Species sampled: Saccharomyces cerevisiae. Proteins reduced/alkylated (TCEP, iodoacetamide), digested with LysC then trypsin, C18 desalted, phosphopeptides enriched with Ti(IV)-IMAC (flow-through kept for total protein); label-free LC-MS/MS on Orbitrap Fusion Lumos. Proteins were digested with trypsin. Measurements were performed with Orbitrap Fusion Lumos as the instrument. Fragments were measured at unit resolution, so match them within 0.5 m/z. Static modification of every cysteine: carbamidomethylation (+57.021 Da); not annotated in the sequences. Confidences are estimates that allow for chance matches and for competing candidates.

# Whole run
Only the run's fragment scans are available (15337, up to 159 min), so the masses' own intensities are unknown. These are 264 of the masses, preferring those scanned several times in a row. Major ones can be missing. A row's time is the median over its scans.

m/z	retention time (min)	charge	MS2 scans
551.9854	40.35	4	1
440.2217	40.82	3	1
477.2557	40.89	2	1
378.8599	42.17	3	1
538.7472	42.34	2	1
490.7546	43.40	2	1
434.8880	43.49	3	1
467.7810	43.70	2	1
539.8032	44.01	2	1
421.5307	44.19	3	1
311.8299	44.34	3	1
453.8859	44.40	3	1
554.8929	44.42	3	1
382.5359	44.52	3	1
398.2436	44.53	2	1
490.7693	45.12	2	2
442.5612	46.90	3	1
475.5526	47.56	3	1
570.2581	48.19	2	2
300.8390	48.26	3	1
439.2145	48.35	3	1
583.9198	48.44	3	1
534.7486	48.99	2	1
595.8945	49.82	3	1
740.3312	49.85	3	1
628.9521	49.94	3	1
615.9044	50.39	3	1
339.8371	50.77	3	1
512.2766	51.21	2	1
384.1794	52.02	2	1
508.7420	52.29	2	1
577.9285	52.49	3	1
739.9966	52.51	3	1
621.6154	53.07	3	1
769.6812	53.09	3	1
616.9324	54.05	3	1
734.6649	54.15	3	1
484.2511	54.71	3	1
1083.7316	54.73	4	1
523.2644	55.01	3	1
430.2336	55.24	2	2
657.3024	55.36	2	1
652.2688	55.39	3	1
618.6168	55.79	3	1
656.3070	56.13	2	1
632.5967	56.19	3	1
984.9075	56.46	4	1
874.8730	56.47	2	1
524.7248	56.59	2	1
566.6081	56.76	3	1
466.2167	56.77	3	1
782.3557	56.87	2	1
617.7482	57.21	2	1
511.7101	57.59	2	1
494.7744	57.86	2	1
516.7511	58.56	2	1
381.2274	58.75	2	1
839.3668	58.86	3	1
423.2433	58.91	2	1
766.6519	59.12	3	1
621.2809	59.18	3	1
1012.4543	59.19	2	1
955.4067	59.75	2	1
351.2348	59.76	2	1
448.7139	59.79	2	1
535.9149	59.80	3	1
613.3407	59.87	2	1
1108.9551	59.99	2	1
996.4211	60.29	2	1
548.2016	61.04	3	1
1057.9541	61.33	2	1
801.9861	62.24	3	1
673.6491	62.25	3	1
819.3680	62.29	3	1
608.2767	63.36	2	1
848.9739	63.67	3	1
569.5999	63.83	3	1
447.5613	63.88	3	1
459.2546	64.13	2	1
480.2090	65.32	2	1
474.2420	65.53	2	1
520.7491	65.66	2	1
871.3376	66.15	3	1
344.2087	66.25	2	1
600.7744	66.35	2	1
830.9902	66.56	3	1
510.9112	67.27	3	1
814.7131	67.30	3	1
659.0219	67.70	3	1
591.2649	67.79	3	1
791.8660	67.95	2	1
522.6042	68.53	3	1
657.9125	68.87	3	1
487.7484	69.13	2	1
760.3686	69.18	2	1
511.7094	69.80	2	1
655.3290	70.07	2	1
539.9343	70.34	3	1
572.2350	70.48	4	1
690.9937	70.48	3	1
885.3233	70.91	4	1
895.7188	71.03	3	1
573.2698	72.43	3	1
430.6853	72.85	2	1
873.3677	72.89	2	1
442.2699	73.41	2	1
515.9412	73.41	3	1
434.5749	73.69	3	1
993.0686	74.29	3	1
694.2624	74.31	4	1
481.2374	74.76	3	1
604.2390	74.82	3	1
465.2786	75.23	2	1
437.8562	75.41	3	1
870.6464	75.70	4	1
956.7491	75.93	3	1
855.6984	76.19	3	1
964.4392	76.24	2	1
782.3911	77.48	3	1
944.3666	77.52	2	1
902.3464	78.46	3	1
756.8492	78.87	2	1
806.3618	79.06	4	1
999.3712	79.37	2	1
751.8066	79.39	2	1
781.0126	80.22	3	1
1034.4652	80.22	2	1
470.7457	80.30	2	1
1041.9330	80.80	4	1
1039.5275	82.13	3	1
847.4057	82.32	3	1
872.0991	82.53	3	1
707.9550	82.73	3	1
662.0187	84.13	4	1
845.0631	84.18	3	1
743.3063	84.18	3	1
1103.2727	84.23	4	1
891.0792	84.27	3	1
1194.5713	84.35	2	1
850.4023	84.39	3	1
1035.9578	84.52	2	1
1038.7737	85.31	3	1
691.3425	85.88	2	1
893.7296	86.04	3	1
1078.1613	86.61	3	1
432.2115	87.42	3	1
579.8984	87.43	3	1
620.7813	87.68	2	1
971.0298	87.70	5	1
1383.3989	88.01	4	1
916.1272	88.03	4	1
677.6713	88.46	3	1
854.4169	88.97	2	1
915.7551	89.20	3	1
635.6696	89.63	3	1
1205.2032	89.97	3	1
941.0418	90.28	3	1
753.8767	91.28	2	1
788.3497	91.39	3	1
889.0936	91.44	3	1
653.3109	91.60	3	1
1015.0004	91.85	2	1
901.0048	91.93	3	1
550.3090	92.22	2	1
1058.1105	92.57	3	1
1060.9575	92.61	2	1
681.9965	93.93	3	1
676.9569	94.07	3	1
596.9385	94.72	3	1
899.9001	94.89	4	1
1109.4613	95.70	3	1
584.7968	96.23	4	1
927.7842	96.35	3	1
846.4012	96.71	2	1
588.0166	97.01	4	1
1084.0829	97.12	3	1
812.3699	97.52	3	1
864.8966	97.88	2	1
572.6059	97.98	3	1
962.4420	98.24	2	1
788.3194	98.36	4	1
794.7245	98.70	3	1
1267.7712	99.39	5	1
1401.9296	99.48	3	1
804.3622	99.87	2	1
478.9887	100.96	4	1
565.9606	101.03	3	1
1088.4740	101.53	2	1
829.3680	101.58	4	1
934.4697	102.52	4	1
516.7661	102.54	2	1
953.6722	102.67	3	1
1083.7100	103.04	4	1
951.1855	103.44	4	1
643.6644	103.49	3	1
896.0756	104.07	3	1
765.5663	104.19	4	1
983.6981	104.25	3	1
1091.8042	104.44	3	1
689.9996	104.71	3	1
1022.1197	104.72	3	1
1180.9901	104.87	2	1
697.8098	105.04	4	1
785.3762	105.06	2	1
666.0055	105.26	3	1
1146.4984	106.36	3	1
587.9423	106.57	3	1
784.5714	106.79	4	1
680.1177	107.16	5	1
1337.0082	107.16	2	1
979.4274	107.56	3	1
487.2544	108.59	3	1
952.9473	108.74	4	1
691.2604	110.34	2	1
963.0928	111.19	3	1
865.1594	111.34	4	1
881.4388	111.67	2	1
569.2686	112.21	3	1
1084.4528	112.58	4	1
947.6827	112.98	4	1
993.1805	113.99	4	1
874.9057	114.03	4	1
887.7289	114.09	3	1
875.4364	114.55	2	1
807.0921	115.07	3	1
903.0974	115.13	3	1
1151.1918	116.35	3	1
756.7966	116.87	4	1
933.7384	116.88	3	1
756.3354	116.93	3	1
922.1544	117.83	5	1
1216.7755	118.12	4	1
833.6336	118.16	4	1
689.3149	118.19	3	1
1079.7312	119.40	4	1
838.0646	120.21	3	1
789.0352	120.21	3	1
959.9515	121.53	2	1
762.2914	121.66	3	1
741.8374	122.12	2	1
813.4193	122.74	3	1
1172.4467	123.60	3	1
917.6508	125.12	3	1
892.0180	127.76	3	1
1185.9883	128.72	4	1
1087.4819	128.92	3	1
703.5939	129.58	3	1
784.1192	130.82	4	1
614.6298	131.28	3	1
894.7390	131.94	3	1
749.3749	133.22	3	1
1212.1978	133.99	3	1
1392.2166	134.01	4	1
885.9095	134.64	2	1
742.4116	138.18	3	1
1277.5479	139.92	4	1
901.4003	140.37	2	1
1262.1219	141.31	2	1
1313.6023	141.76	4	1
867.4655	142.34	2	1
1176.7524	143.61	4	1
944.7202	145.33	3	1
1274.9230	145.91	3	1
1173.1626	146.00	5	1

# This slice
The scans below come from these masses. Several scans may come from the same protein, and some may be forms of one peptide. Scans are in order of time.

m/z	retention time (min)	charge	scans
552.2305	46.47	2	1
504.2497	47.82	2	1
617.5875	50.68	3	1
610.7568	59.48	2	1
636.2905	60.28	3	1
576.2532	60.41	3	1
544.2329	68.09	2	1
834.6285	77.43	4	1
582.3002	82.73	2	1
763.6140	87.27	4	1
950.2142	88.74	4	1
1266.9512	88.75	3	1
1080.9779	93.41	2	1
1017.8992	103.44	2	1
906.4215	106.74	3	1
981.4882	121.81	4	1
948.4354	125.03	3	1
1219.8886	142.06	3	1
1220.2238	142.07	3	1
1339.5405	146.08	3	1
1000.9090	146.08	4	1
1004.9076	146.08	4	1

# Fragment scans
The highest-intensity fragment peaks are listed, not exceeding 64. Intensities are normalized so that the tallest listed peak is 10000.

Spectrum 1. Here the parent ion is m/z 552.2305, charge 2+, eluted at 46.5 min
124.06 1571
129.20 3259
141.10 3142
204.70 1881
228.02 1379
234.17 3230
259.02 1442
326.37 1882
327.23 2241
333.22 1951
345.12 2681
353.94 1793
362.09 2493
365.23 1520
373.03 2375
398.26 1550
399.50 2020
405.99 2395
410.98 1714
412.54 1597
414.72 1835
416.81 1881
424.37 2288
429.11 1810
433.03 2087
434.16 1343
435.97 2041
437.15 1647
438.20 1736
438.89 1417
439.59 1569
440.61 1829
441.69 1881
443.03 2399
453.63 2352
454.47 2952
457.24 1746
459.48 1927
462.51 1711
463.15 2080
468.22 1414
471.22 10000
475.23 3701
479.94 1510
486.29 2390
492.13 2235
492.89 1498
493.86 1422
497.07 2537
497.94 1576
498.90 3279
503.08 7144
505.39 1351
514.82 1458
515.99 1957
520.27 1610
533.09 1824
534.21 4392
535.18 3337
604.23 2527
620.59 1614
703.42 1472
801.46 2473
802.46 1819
Ions assigned: 234.17 y2+ +SK | 362.09 y3+ +Q | 475.23 y4+ +I | 604.23 y5+ +E | 345.12 y3-NH3+ | 801.46 y7-H3PO4+ | 353.94 b3-H2O+ | 503.08 parent-H3PO4++
Sequence: GM(ox)S(ph)QEIQSK
Confidence: possible

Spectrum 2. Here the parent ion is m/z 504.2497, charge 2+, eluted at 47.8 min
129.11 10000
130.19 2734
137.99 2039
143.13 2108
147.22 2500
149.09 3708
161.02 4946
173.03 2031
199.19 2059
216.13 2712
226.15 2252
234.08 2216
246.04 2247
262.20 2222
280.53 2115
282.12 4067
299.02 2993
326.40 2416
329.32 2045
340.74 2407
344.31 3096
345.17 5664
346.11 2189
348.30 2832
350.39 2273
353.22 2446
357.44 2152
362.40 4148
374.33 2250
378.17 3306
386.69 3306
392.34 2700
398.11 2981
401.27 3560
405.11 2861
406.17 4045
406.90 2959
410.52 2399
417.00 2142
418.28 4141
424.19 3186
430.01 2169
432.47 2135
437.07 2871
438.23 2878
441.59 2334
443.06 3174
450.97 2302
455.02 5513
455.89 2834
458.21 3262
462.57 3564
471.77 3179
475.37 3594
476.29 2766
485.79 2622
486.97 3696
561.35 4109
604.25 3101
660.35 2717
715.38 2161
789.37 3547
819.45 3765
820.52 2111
Ions assigned: 147.22 y1+ +K | 234.08 y2+ +S | 362.40 y3+ +Q | 475.37 y4+ +I | 604.25 y5+ +E | 819.45 y7+ +SQ | 410.52 y7++ | 129.11 y1-H2O+ | 216.13 y2-H2O+ | 715.38 y6-NH3+ | 161.02 a2+ | 820.52 y7+ M+1
Sequence: GMSQEIQSK
Confidence: confident

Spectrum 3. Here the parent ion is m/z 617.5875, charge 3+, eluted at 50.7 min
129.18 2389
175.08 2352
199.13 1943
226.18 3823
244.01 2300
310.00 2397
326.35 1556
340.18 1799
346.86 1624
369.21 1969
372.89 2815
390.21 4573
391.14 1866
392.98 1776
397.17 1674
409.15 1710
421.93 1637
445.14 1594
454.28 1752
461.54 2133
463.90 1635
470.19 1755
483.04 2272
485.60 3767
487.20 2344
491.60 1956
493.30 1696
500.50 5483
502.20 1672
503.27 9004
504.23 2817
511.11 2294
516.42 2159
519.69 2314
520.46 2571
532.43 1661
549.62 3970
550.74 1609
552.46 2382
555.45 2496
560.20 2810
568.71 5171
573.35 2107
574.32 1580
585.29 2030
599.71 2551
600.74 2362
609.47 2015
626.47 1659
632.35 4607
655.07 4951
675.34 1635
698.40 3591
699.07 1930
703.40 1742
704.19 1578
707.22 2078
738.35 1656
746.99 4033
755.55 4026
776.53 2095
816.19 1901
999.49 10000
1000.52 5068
Ions assigned: 175.08 y1+ +R | 390.21 y3+ +NT | 503.27 y4+ +L | 632.35 y5+ +E | 776.53 y7+ +GS | 549.62 y10++ +PGS(ph) | 244.01 b2+ +EN | 445.14 b4+ +NS | 502.20 b5+ +G | 999.49 y10-H3PO4+ | 626.47 y12-H3PO4++ | 655.07 y13-H3PO4++ | 698.40 y14-H3PO4++ | 755.55 y15-H3PO4++ | 226.18 b2-H2O+ | 500.50 y9++ or y10-H3PO4++ | 585.29 parent-H3PO4+++ | 504.23 y4+ M+1 | 1000.52 y10-H3PO4+ M+1
Sequence: ENNSGDHPGS(ph)GSELNTR
Confidence: probable
Not ruled out: ENNSGDHPGSGS(ph)ELNTR, unlikely
Too few site-determining ions to place the modification firmly.

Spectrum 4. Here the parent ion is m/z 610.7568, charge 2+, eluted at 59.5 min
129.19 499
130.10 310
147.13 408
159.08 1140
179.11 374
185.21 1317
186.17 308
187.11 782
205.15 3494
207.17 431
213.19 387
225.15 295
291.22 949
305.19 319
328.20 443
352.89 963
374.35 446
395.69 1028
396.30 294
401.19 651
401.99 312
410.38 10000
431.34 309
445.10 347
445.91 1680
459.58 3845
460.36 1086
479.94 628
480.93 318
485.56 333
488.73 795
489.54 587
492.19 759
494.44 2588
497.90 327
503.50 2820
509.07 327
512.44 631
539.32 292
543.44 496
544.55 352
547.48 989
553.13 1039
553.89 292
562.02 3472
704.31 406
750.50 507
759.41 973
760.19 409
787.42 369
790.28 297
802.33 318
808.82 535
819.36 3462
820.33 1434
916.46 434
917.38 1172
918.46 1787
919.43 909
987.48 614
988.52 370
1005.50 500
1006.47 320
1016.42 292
Ions assigned: 205.15 y2+ +SV | 787.42 y7+ | 916.46 y8+ +E | 305.19 b2+ +S(ph)H | 802.33 b6+ | 917.38 b7+ +D | 1016.42 b8+ +V | 187.11 y2-H2O+ | 401.19 y4-H2O+ | 207.17 b2-H3PO4+ | 492.19 b4-H3PO4+ | 704.31 b6-H3PO4+ | 352.89 b6-H3PO4++ | 819.36 b7-H3PO4+ | 410.38 b7-H3PO4++ | 918.46 b8-H3PO4+ | 1005.50 b9-H3PO4+ | 503.50 b9-H3PO4++ | 459.58 b8-H3PO4++ or b7++ | 562.02 parent-H3PO4++ | 820.33 b7-H3PO4+ M+1 | 919.43 b8-H3PO4+ M+1 | 1006.47 b9-H3PO4+ M+1
Sequence: S(ph)HERPDDVSV
Confidence: confident

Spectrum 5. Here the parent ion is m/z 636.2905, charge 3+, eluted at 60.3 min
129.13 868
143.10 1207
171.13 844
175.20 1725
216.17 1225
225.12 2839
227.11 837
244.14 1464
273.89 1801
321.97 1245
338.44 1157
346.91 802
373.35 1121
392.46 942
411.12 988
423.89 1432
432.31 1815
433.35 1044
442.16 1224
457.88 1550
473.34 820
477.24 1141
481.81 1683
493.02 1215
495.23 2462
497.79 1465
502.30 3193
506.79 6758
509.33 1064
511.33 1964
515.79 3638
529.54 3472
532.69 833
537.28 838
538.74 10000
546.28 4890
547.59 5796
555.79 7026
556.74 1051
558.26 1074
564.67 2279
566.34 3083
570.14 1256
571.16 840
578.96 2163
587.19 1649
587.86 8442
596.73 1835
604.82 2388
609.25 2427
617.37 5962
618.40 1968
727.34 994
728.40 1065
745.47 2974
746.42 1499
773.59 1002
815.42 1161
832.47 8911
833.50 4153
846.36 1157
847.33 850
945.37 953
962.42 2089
Ions assigned: 175.20 y1+ +R | 432.31 y4+ +GTV | 546.28 y5+ +N | 273.89 y5++ | 617.37 y6+ +A | 745.47 y7+ +Q | 373.35 y7++ | 832.47 y8+ +S | 225.12 b2+ +SH | 962.42 b9+ | 481.81 b9++ | 728.40 y7-NH3+ | 815.42 y8-NH3+ | 495.23 b5-H3PO4+ | 618.40 y6+ M+1 | 746.42 y7+ M+1 | 833.50 y8+ M+1
Sequence: SHNSS(ph)PTNGLSQANGTVR
Confidence: likely
Not ruled out: SHNS(ph)SPTNGLSQANGTVR, unlikely
Too few site-determining ions to place the modification firmly.

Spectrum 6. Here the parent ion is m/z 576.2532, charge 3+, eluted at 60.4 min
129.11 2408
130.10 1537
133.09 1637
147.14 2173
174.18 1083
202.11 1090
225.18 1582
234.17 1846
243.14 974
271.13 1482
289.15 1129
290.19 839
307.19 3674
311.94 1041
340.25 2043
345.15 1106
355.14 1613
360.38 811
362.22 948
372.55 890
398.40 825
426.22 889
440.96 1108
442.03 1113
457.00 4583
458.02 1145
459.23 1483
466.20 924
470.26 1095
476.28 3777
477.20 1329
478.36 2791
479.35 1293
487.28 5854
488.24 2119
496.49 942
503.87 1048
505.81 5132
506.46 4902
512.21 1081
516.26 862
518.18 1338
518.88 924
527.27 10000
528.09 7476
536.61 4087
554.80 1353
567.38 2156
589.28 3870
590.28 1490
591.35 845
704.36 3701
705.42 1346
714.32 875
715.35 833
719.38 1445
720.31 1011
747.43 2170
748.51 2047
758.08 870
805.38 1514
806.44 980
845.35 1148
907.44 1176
Ions assigned: 147.14 y1+ +K | 234.17 y2+ +S | 362.22 y3+ +Q | 476.28 y4+ +N | 589.28 y5+ +L | 704.36 y6+ +D | 805.38 y7+ +T | 202.11 b2+ +NS | 289.15 b3+ +S | 426.22 b4+ +H | 512.21 b9++ | 747.43 b13++ | 129.11 y1-H2O+ | 345.15 y3-NH3+ | 714.32 y13-H3PO4++ | 271.13 b3-H2O+ | 174.18 a2+ | 477.20 y4+ M+1 | 590.28 y5+ M+1 | 705.42 y6+ M+1 | 806.44 y7+ M+1
Sequence: NSSHSLS(ph)ETDLNQSK
Confidence: possible
Not ruled out: NSSHS(ph)LSETDLNQSK, unlikely; NSS(ph)HSLSETDLNQSK, unlikely
Too few site-determining ions to place the modification firmly.

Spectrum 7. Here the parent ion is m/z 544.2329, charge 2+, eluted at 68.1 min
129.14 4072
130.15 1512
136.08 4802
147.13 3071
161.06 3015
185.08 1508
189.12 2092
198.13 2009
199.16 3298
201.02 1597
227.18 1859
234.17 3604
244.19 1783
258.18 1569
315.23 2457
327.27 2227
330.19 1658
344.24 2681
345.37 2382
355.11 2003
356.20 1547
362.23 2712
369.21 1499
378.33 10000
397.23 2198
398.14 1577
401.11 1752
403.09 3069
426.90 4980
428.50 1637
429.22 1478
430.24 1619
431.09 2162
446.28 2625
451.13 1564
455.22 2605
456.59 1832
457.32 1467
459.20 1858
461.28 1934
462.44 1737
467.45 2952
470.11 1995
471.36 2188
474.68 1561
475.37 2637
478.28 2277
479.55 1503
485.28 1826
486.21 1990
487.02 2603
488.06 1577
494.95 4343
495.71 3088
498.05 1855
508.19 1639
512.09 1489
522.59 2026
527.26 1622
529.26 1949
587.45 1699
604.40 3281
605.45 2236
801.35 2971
Relative to scan 2, this peptide measures about 79.97 Da heavier. Shared peaks include that scan's y1+, y2+, y3+, y4+ and y5+.
Ions assigned: 147.13 y1+ +K | 234.17 y2+ +S | 362.23 y3+ +Q | 475.37 y4+ +I | 604.40 y5+ +E | 189.12 b2+ +GM | 129.14 y1-H2O+ | 344.24 y3-H2O+ | 457.32 y4-H2O+ | 801.35 y7-H3PO4+ | 258.18 b3-H3PO4+ | 161.06 a2+ | 494.95 parent-H3PO4++
Sequence: GMS(ph)QEIQSK
Confidence: confident

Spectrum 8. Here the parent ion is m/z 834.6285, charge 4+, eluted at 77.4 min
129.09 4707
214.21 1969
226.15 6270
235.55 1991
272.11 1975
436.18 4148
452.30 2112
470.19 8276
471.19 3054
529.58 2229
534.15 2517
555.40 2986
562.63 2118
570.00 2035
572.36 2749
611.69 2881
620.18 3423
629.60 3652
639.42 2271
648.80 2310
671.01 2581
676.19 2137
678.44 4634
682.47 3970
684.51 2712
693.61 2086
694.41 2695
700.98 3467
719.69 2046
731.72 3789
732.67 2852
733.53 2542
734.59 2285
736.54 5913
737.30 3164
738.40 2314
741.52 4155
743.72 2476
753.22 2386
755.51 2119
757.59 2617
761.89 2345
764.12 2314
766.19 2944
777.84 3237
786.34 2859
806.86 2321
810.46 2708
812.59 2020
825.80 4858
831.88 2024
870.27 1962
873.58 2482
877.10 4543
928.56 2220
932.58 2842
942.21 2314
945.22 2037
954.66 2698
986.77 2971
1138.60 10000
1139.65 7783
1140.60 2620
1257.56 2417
Ions assigned: 272.11 y2+ +PR | 470.19 y4+ +PT | 954.66 y8+ | 1138.60 y10+ +PS | 570.00 y10++ | 682.47 y12++ +PK | 877.10 y15++ +MEE | 678.44 b10++ | 452.30 y4-H2O+ | 694.41 y6-NH3+ | 932.58 y16-H2O++ | 755.51 b6-H3PO4+ | 1257.56 b10-H3PO4+ | 629.60 b10-H3PO4++ | 873.58 b14-H3PO4++ | 700.98 b17-H3PO4+++ | 986.77 b15++ or b16-H3PO4++ | 810.46 parent-H3PO4++++ | 471.19 y4+ M+1 | 1139.65 y10+ M+1
Sequence: EREKET(ph)EEEDVEMEEPKPSENLQPTPR
Confidence: probable

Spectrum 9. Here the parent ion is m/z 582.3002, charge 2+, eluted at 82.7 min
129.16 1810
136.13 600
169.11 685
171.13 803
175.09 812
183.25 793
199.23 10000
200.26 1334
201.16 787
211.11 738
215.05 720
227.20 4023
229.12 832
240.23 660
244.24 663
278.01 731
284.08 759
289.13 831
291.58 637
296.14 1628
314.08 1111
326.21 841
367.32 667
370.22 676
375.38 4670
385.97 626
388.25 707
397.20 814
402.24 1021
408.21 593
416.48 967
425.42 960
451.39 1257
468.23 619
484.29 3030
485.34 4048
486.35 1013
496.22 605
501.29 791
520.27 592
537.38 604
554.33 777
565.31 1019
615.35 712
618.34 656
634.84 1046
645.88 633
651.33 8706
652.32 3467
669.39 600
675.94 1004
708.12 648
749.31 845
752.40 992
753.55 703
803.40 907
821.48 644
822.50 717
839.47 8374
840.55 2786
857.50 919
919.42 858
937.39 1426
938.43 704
Ions assigned: 175.09 y1+ +R | 289.13 y2+ +N | 388.25 y3+ +V | 485.34 y4+ +P | 652.32 y5+ +S(ph) | 749.31 y6+ +P | 375.38 y6++ | 937.39 y8+ +ST | 227.20 b2+ +LL | 314.08 b3+ +S | 370.22 y3-H2O+ | 468.23 y4-NH3+ | 554.33 y5-H3PO4+ | 651.33 y6-H3PO4+ | 326.21 y6-H3PO4++ | 752.40 y7-H3PO4+ | 839.47 y8-H3PO4+ | 919.42 y8-H2O+ | 296.14 b3-H2O+ | 397.20 b4-H2O+ | 857.50 b8-H2O+ | 199.23 a2+ | 486.35 y4+ M+1 | 840.55 y8-H3PO4+ M+1 | 938.43 y8+ M+1
Sequence: LLSTPS(ph)PVNR
Confidence: confident

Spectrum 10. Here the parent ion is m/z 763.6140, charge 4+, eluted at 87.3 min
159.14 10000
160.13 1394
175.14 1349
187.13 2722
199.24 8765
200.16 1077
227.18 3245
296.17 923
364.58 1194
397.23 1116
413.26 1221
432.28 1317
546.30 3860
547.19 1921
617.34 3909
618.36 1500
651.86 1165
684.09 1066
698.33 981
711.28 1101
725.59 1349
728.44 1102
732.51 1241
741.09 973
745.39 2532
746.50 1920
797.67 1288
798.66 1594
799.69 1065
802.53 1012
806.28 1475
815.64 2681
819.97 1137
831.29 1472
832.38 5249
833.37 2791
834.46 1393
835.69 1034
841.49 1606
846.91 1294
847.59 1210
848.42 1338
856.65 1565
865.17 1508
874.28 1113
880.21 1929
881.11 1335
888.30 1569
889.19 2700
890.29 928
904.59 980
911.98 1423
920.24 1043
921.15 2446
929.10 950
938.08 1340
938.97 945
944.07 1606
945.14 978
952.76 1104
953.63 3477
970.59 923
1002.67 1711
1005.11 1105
Ions assigned: 175.14 y1+ +R | 432.28 y4+ +GTV | 546.30 y5+ +N | 617.34 y6+ +A | 745.39 y7+ +Q | 832.38 y8+ +S | 1002.67 y10+ +GL | 953.63 y18++ | 227.18 b2+ +LL | 296.17 b3-H2O+ | 397.23 b4-H2O+ | 1005.11 b19-H3PO4++ | 199.24 a2+ | 618.36 y6+ M+1 | 833.37 y8+ M+1
Sequence: LLSTPS(ph)PVNRSHNSS(ph)PTNGLSQANGTVR
Confidence: unlikely
Not ruled out: LLSTPS(ph)PVNRSHNS(ph)SPTNGLSQANGTVR, unlikely; LLST(ph)PSPVNRSHNSS(ph)PTNGLSQANGTVR, unlikely; LLST(ph)PS(ph)PVNRSHNSSPTNGLSQANGTVR, unlikely
Too few site-determining ions to place the modification firmly.

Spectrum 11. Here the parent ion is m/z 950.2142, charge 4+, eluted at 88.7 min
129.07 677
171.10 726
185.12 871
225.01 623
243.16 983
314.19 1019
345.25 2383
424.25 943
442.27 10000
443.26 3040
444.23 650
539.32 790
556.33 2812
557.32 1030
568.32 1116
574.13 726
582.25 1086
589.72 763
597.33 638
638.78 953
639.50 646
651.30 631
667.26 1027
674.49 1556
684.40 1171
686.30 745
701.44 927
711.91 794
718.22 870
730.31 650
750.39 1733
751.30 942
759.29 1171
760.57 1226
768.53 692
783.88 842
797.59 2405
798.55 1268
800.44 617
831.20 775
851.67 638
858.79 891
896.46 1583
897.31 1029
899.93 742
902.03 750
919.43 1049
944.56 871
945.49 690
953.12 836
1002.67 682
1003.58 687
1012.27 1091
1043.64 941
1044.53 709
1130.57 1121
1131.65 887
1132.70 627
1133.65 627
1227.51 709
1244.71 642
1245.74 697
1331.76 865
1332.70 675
Ions assigned: 345.25 y3+ +PTK | 442.27 y4+ +P | 556.33 y5+ +N | 684.40 y6+ +Q | 797.59 y7+ +L | 896.46 y8+ +V | 1043.64 y9+ +F | 1130.57 y10+ +S | 1244.71 y11+ +N | 1331.76 y12+ +S | 582.25 b10++ | 638.78 b11++ +L | 674.49 b12++ +A | 1012.27 b19++ | 129.07 y1-H2O+ | 424.25 y4-H2O+ | 539.32 y5-NH3+ | 667.26 y6-NH3+ | 589.72 b11-H3PO4++ | 443.26 y4+ M+1 | 557.32 y5+ M+1 | 798.55 y7+ M+1 | 897.31 y8+ M+1 | 1044.53 y9+ M+1 | 1131.65 y10+ M+1 | 1332.70 y12+ M+1
Sequence: KTS(ph)NSNLNSHLASTPTTSTNQTTSNSFVLQNPPTK
Confidence: unlikely
Not ruled out: KTSNS(ph)NLNSHLASTPTTSTNQTTSNSFVLQNPPTK, unlikely; KT(ph)SNSNLNSHLASTPTTSTNQTTSNSFVLQNPPTK, unlikely; KTSNSNLNS(ph)HLASTPTTSTNQTTSNSFVLQNPPTK, unlikely
Too few site-determining ions to place the modification firmly.

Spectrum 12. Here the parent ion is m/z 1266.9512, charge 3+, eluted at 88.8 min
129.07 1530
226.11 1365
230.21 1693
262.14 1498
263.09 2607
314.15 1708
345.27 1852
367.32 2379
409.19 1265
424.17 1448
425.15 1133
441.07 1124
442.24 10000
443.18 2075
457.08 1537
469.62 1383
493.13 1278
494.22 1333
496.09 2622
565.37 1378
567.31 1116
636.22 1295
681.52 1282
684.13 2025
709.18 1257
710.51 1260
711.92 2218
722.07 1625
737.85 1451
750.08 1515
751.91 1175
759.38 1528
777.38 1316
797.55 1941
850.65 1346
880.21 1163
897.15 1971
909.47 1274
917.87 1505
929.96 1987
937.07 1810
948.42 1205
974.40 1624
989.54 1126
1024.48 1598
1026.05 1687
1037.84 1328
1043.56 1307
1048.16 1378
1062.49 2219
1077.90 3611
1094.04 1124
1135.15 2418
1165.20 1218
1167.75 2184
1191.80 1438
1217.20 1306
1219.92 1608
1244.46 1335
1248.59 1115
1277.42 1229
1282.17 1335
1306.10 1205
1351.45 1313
Ions assigned: 345.27 y3+ +PTK | 442.24 y4+ +P | 797.55 y7+ +LQN | 1043.56 y9+ +FV | 230.21 b2+ +KT | 917.87 b17++ | 129.07 y1-H2O+ | 1217.20 y23-H3PO4++ | 443.18 y4+ M+1
Sequence: KTSNSNLNSHLAST(ph)PTTSTNQTTSNSFVLQNPPTK selected as M+1
Confidence: unlikely
Not ruled out: KTS(ph)NSNLNSHLASTPTTSTNQTTSNSFVLQNPPTK selected as M+1, unlikely; KTSNSNLNSHLASTPTTSTNQTTS(ph)NSFVLQNPPTK selected as M+1, unlikely; KTSNS(ph)NLNSHLASTPTTSTNQTTSNSFVLQNPPTK selected as M+1, unlikely
Too few site-determining ions to place the modification firmly.

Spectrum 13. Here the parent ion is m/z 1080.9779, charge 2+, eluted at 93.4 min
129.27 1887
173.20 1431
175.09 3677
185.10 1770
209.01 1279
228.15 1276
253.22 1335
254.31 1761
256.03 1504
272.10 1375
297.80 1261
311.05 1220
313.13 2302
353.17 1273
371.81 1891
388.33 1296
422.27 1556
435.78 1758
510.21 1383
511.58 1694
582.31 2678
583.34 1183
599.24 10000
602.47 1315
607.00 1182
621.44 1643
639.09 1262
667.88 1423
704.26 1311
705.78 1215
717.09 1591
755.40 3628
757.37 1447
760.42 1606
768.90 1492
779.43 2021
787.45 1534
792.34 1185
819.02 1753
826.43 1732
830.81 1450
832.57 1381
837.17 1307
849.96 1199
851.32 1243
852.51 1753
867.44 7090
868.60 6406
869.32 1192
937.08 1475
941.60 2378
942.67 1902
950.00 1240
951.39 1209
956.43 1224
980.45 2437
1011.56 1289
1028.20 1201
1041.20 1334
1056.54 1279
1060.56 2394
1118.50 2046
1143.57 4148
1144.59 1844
Ions assigned: 388.33 y3+ +VNR | 599.24 y5+ +PN | 755.40 y7+ +GV | 826.43 y8+ +A | 941.60 y9+ +D | 1056.54 y10+ +D | 1143.57 y11+ +S | 582.31 y5-NH3+ | 185.10 b2-H2O+ | 175.09 y1+ or a2+ | 272.10 b3-H2O+ or y2-NH3+ | 583.34 y5-NH3+ M+1 | 1144.59 y11+ M+1
Sequence: TTSVSGPS(ph)GYSDDAGVPNVNR selected as M+1
Confidence: unlikely
Not ruled out: TTSVS(ph)GPSGYSDDAGVPNVNR selected as M+1, unlikely; TTS(ph)VSGPSGYSDDAGVPNVNR selected as M+1, unlikely; T(ph)TSVSGPSGYSDDAGVPNVNR selected as M+1, unlikely
Too few site-determining ions to place the modification firmly.

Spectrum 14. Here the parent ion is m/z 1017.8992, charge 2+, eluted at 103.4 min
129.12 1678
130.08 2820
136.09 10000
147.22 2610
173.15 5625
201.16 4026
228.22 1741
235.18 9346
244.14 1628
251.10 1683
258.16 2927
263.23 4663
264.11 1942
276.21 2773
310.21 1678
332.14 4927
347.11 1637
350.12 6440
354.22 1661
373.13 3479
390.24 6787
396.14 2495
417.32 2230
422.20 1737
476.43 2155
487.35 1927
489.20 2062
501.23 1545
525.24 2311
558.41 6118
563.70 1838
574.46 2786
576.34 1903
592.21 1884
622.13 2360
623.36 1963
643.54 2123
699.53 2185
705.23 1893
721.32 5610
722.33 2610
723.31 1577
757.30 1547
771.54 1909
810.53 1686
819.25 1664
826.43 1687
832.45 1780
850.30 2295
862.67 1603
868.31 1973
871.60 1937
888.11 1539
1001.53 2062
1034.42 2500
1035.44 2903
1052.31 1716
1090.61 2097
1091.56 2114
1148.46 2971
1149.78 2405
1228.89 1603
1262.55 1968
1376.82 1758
Ions assigned: 147.22 y1+ +K | 276.21 y2+ +E | 390.24 y3+ +N | 489.20 y4+ +V | 819.25 y6+ +YS(ph) | 263.23 b2+ +VY | 771.54 b6+ | 129.12 y1-H2O+ | 130.08 y1-NH3+ | 258.16 y2-H2O+ | 373.13 y3-NH3+ | 558.41 y5-H3PO4+ | 721.32 y6-H3PO4+ | 850.30 y7-H3PO4+ | 1052.31 y9-H3PO4+ | 332.14 b3-H3PO4+ | 525.24 b4-H2O+ | 868.31 b7-NH3+ | 235.18 a2+ | 136.09 imm. Y | 722.33 y6-H3PO4+ M+1
Sequence: VYS(ph)LNNNSDEYS(ph)VNEK
Confidence: possible
Not ruled out: VYSLNNNS(ph)DEYS(ph)VNEK, unlikely
Too few site-determining ions to place the modification firmly.

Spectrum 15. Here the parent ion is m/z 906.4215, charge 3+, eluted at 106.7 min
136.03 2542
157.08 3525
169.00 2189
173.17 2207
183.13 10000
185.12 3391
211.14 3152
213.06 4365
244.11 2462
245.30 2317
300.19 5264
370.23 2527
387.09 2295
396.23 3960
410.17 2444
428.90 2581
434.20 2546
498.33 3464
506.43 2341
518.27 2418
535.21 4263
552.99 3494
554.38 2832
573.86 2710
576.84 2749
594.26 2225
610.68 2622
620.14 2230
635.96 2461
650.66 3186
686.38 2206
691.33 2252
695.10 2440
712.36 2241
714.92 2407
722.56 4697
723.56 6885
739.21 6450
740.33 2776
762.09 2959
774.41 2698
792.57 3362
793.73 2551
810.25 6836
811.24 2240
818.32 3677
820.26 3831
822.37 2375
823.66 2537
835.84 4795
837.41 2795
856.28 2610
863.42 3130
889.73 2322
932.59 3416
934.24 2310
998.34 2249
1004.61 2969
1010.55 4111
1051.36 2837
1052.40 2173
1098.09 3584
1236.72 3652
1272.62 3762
Ions assigned: 434.20 y4+ | 535.21 y5+ +T | 1010.55 y10+ | 835.84 y17++ | 1004.61 y20++ +QPI | 244.11 b2+ +QD | 837.41 b7+ | 934.24 b8+ +P | 573.86 b10++ +IV | 518.27 y5-NH3+ | 594.26 b5-H2O+ | 739.21 b7-H3PO4+ | 723.56 b13++ or y7+ | 810.25 y8+ or b15++ | 1236.72 b25-H3PO4++ or y24++ | 740.33 b7-H3PO4+ M+1
Sequence: QDSNS(ph)PQPIVSPDSSSSLSSTTSSLK selected as M+1
Confidence: possible
Not ruled out: QDS(ph)NSPQPIVSPDSSSSLSSTTSSLK selected as M+1, unlikely
Too few site-determining ions to place the modification firmly.

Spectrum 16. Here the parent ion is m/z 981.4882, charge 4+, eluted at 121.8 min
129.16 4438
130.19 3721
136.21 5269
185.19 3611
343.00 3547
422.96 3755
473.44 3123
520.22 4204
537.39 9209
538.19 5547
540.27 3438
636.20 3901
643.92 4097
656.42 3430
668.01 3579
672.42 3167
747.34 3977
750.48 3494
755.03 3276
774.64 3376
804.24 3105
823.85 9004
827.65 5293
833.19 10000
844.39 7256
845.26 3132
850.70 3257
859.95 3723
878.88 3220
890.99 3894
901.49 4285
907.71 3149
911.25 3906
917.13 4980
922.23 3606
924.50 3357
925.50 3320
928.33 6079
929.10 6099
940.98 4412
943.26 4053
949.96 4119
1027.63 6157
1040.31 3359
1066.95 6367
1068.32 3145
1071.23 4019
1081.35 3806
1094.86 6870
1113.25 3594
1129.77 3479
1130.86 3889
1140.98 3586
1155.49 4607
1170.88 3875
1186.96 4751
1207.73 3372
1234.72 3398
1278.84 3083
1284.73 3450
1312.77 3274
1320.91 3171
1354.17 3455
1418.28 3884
Ions assigned: 343.00 y3+ +PAR | 537.39 y5+ +PP | 747.34 y7+ +PL | 844.39 y8+ +P | 949.96 y17++ | 136.21 imm. Y | 845.26 y8+ M+1
Sequence: TPFQLIDSSHSQQPHYASPQYTAVLNS(ph)PPLPPPAR selected as M+1
Confidence: possible
Not ruled out: T(ph)PFQLIDSSHSQQPHYASPQYTAVLNSPPLPPPAR selected as M+1, unlikely
Too few site-determining ions to place the modification firmly.

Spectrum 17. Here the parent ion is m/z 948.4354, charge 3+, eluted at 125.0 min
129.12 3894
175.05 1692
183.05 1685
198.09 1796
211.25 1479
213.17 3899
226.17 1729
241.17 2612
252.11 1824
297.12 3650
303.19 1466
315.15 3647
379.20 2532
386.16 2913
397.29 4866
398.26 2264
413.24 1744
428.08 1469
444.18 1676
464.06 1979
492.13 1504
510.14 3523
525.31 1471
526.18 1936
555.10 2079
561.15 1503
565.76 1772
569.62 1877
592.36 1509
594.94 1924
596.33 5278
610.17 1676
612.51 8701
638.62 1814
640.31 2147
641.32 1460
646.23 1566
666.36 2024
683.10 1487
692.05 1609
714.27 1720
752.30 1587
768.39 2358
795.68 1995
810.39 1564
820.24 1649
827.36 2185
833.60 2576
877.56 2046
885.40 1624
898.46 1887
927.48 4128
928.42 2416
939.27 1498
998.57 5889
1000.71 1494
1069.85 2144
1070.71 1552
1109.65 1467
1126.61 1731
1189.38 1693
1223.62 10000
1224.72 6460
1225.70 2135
Ions assigned: 175.05 y1+ +R | 303.19 y2+ +Q | 640.31 y5+ +SHL | 927.48 y7+ +TW | 998.57 y8+ +A | 1126.61 y9+ +Q | 1223.62 y10+ +P | 612.51 y10++ | 1069.85 y19++ | 297.12 b4++ | 397.29 b6++ +IS | 241.17 b2-H3PO4+ | 810.39 b15-H3PO4++ or b21+++ | 939.27 y16++ or a8+ | 928.42 y7+ M+1 | 1224.72 y10+ M+1
Sequence: (ac)-S(ph)ES(ph)SISSSKPSVELPQATWSHLQR
Confidence: unlikely
Not ruled out: (ac)-S(ph)ESSISSS(ph)KPSVELPQATWSHLQR, unlikely; (ac)-S(ph)ESSIS(ph)SSKPSVELPQATWSHLQR, unlikely; (ac)-S(ph)ESS(ph)ISSSKPSVELPQATWSHLQR, unlikely
Too few site-determining ions to place the modification firmly.

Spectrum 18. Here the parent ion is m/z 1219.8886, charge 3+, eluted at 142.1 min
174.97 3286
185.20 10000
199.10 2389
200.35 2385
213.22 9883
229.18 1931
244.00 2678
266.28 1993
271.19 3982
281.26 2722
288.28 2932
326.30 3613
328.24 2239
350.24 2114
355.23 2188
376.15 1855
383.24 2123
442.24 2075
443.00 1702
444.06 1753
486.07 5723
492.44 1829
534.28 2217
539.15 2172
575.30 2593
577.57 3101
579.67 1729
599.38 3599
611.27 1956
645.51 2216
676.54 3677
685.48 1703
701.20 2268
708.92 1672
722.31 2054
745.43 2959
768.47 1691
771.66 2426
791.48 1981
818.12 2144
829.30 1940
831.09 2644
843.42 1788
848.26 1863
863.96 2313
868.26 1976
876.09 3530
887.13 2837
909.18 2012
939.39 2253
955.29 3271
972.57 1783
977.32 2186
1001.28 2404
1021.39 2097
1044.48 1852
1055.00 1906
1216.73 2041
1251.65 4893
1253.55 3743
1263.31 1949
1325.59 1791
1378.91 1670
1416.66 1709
Ions assigned: 174.97 y1+ +R | 288.28 y2+ +L | 575.30 y5+ +SSI | 676.54 y6+ +T | 791.48 y7+ +D | 1021.39 y9+ +DD | 1251.65 y11+ +DD | 213.22 b2+ +IV | 326.30 b3+ +I | 611.27 b6+ +TPS | 271.19 y2-NH3+ | 383.24 y3-H2O+ | 185.20 a2+
Sequence: IVITPSVS(ph)DAQSQALAITDDDGEDDDDDTSSILR
Confidence: unlikely
Not ruled out: IVITPSVSDAQS(ph)QALAITDDDGEDDDDDTSSILR, unlikely; IVIT(ph)PSVSDAQSQALAITDDDGEDDDDDTSSILR, unlikely; IVITPS(ph)VSDAQSQALAITDDDGEDDDDDTSSILR, unlikely
Too few site-determining ions to place the modification firmly.

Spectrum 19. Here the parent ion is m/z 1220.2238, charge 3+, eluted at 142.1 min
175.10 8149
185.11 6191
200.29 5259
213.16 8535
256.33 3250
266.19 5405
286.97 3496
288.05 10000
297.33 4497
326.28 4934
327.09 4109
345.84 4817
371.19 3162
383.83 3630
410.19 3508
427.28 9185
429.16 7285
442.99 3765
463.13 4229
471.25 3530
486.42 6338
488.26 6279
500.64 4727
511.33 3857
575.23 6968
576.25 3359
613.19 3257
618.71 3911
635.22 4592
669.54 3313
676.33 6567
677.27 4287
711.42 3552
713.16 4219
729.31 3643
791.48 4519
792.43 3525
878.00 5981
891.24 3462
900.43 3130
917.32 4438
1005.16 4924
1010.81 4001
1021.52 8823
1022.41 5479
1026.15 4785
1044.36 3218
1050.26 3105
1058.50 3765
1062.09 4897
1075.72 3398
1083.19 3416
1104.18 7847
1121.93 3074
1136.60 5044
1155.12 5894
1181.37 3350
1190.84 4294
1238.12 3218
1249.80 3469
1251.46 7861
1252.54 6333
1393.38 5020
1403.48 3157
Ions assigned: 175.10 y1+ +R | 288.05 y2+ +L | 488.26 y4+ +SI | 575.23 y5+ +S | 676.33 y6+ +T | 791.48 y7+ +D | 1021.52 y9+ +DD | 1136.60 y10+ +D | 1251.46 y11+ +D | 1190.84 y22++ | 213.16 b2+ +IV | 326.28 b3+ +I | 427.28 b4+ +T | 1062.09 b21-H3PO4++ | 1155.12 b23-H3PO4++ | 185.11 a2+ | 576.25 y5+ M+1 | 1022.41 y9+ M+1 | 1252.54 y11+ M+1
Sequence: IVITPSVS(ph)DAQSQALAITDDDGEDDDDDTSSILR selected as M+1
Confidence: unlikely
Not ruled out: IVITPS(ph)VSDAQSQALAITDDDGEDDDDDTSSILR selected as M+1, unlikely; IVITPSVSDAQS(ph)QALAITDDDGEDDDDDTSSILR selected as M+1, unlikely; IVITPSVSDAQSQALAIT(ph)DDDGEDDDDDTSSILR selected as M+1, unlikely
Too few site-determining ions to place the modification firmly.

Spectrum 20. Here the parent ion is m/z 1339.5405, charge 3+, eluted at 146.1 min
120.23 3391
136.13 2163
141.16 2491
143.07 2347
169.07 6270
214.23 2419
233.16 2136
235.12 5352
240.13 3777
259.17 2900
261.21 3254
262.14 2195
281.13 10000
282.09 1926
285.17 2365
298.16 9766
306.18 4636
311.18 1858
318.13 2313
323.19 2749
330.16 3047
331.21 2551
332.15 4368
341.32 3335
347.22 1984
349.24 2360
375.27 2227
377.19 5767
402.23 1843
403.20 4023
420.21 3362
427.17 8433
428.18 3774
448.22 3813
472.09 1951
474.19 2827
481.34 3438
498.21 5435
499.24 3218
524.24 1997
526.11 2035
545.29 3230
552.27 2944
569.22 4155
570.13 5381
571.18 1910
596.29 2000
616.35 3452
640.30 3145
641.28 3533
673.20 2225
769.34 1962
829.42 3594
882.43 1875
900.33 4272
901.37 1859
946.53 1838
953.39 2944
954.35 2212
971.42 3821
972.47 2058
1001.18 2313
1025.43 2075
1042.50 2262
Ions assigned: 281.13 y2+ +FD | 235.12 b2+ +YA | 306.18 b3+ +A | 377.19 b4+ +A | 448.22 b5+ +A | 545.29 b6+ +P | 616.35 b7+ +A | 946.53 b11+ | 349.24 a4+ | 120.23 imm. F | 136.13 imm. Y
Sequence: YAAAAPAATSAASGDAAPAEEAAAEEEEES(ph)DDDM(ox)GFGLFD
Confidence: unlikely
Not ruled out: YAAAAPAATSAAS(ph)GDAAPAEEAAAEEEEESDDDM(ox)GFGLFD, unlikely; YAAAAPAATS(ph)AASGDAAPAEEAAAEEEEESDDDM(ox)GFGLFD, unlikely
Too few site-determining ions to place the modification firmly.

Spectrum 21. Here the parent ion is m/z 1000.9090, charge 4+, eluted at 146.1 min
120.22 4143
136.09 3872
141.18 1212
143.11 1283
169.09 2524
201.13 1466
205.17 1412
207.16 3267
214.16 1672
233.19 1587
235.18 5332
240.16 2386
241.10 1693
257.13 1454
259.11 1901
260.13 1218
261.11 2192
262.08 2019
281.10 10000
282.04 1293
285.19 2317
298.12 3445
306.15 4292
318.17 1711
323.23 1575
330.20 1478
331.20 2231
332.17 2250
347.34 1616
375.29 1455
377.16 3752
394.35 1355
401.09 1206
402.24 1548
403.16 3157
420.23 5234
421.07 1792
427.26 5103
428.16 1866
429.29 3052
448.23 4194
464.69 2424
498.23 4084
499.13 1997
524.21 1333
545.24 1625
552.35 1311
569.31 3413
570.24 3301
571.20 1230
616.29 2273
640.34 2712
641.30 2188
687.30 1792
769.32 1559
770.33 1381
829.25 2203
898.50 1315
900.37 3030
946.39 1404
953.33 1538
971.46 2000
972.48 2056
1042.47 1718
Ions assigned: 281.10 y2+ +FD | 235.18 b2+ +YA | 306.15 b3+ +A | 377.16 b4+ +A | 448.23 b5+ +A | 545.24 b6+ +P | 616.29 b7+ +A | 687.30 b8+ +A | 946.39 b11+ +TSA | 207.16 a2+ | 420.23 a5+ | 120.22 imm. F | 136.09 imm. Y
Sequence: YAAAAPAATSAASGDAAPAEEAAAEEEEES(ph)DDDMGFGLFD
Confidence: possible
Not ruled out: YAAAAPAATSAAS(ph)GDAAPAEEAAAEEEEESDDDMGFGLFD, unlikely; YAAAAPAAT(ph)SAASGDAAPAEEAAAEEEEESDDDMGFGLFD, unlikely; YAAAAPAATS(ph)AASGDAAPAEEAAAEEEEESDDDMGFGLFD, unlikely
Too few site-determining ions to place the modification firmly.

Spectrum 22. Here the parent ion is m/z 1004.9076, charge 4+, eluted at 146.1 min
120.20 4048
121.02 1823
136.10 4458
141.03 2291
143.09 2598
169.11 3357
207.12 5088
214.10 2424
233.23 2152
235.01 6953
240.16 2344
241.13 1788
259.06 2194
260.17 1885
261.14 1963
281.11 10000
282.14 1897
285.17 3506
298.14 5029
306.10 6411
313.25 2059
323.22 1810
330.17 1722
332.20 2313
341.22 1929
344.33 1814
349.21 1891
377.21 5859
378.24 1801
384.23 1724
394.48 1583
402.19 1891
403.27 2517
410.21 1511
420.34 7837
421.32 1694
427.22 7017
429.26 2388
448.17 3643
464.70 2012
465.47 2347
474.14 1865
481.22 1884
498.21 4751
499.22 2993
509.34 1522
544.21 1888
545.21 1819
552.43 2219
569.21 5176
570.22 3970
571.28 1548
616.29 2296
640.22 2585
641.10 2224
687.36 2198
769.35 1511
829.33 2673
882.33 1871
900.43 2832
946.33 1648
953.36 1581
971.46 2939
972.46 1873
Ions assigned: 281.11 y2+ +FD | 235.01 b2+ +YA | 306.10 b3+ +A | 377.21 b4+ +A | 448.17 b5+ +A | 616.29 b7+ +PA | 687.36 b8+ +A | 946.33 b11+ +TSA | 207.12 a2+ | 120.20 imm. F | 136.10 imm. Y | 378.24 b4+ M+1
Sequence: YAAAAPAATSAASGDAAPAEEAAAEEEEES(ph)DDDM(ox)GFGLFD
Confidence: possible
Not ruled out: YAAAAPAATSAAS(ph)GDAAPAEEAAAEEEEESDDDM(ox)GFGLFD, unlikely; YAAAAPAATS(ph)AASGDAAPAEEAAAEEEEESDDDM(ox)GFGLFD, unlikely; YAAAAPAAT(ph)SAASGDAAPAEEAAAEEEEESDDDM(ox)GFGLFD, unlikely
Too few site-determining ions to place the modification firmly.

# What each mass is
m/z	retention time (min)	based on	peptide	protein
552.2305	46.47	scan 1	GM(ox)S(ph)QEIQSK (uncertain)	PET10, if the peptide is right
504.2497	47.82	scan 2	GMSQEIQSK	PET10
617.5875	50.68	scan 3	ENNSGDHPGS(ph)GSELNTR (site uncertain)	ECM21
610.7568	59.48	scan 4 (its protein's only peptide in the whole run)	S(ph)HERPDDVSV	SUR7 (rests on one peptide)
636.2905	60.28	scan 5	SHNSS(ph)PTNGLSQANGTVR (site uncertain)	ECM21
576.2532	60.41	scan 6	NSSHSLS(ph)ETDLNQSK (site uncertain)	ECM21
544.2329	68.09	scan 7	GMS(ph)QEIQSK	PET10
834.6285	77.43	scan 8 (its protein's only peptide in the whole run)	EREKET(ph)EEEDVEMEEPKPSENLQPTPR	SSF1 (rests on one peptide)
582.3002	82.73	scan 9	LLSTPS(ph)PVNR	ECM21
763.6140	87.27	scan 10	LLSTPS(ph)PVNRSHNSS(ph)PTNGLSQANGTVR (only a guess)	ECM21, if the peptide is right
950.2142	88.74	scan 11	KTS(ph)NSNLNSHLASTPTTSTNQTTSNSFVLQNPPTK (site uncertain)	ZRG8
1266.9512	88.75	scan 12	KTSNSNLNSHLAST(ph)PTTSTNQTTSNSFVLQNPPTK selected as M+1 (only a guess)	ZRG8, if the peptide is right
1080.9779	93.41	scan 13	TTSVSGPS(ph)GYSDDAGVPNVNR selected as M+1 (site uncertain)	ECM21
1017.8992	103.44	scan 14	VYS(ph)LNNNSDEYS(ph)VNEK (site uncertain)	ZRG8
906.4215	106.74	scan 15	QDSNS(ph)PQPIVSPDSSSSLSSTTSSLK selected as M+1 (site uncertain)	ECM21
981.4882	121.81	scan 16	TPFQLIDSSHSQQPHYASPQYTAVLNS(ph)PPLPPPAR selected as M+1 (only a guess)	ZRG8, if the peptide is right
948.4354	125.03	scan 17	(ac)-S(ph)ES(ph)SISSSKPSVELPQATWSHLQR (only a guess)	PET10, if the peptide is right
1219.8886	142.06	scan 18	IVITPSVS(ph)DAQSQALAITDDDGEDDDDDTSSILR (only a guess)	ZRG8, if the peptide is right
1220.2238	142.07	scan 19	IVITPSVS(ph)DAQSQALAITDDDGEDDDDDTSSILR selected as M+1 (site uncertain)	ZRG8
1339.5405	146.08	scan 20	YAAAAPAATSAASGDAAPAEEAAAEEEEES(ph)DDDM(ox)GFGLFD (only a guess)	RPP0, if the peptide is right
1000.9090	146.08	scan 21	YAAAAPAATSAASGDAAPAEEAAAEEEEES(ph)DDDMGFGLFD (site uncertain)	RPP0
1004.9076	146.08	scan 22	YAAAAPAATSAASGDAAPAEEAAAEEEEES(ph)DDDM(ox)GFGLFD (site uncertain)	RPP0

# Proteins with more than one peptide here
- Scans 3, 5, 6, 9, 13 and 15: 6 peptides of Protein ECM21 (ECM21, P38167). These scans cover residues 12-26, 297-313, 488-513, 958-978 and 1025-1052 of its 1117 residues. Scan 10 may belong here too.
- Scans 11, 14 and 19: 3 peptides of Zinc-regulated protein 8 (ZRG8, P40021). These scans cover residues 81-115, 396-411 and 770-803 of its 1076 residues. Scans 12, 16 and 18 may belong here too.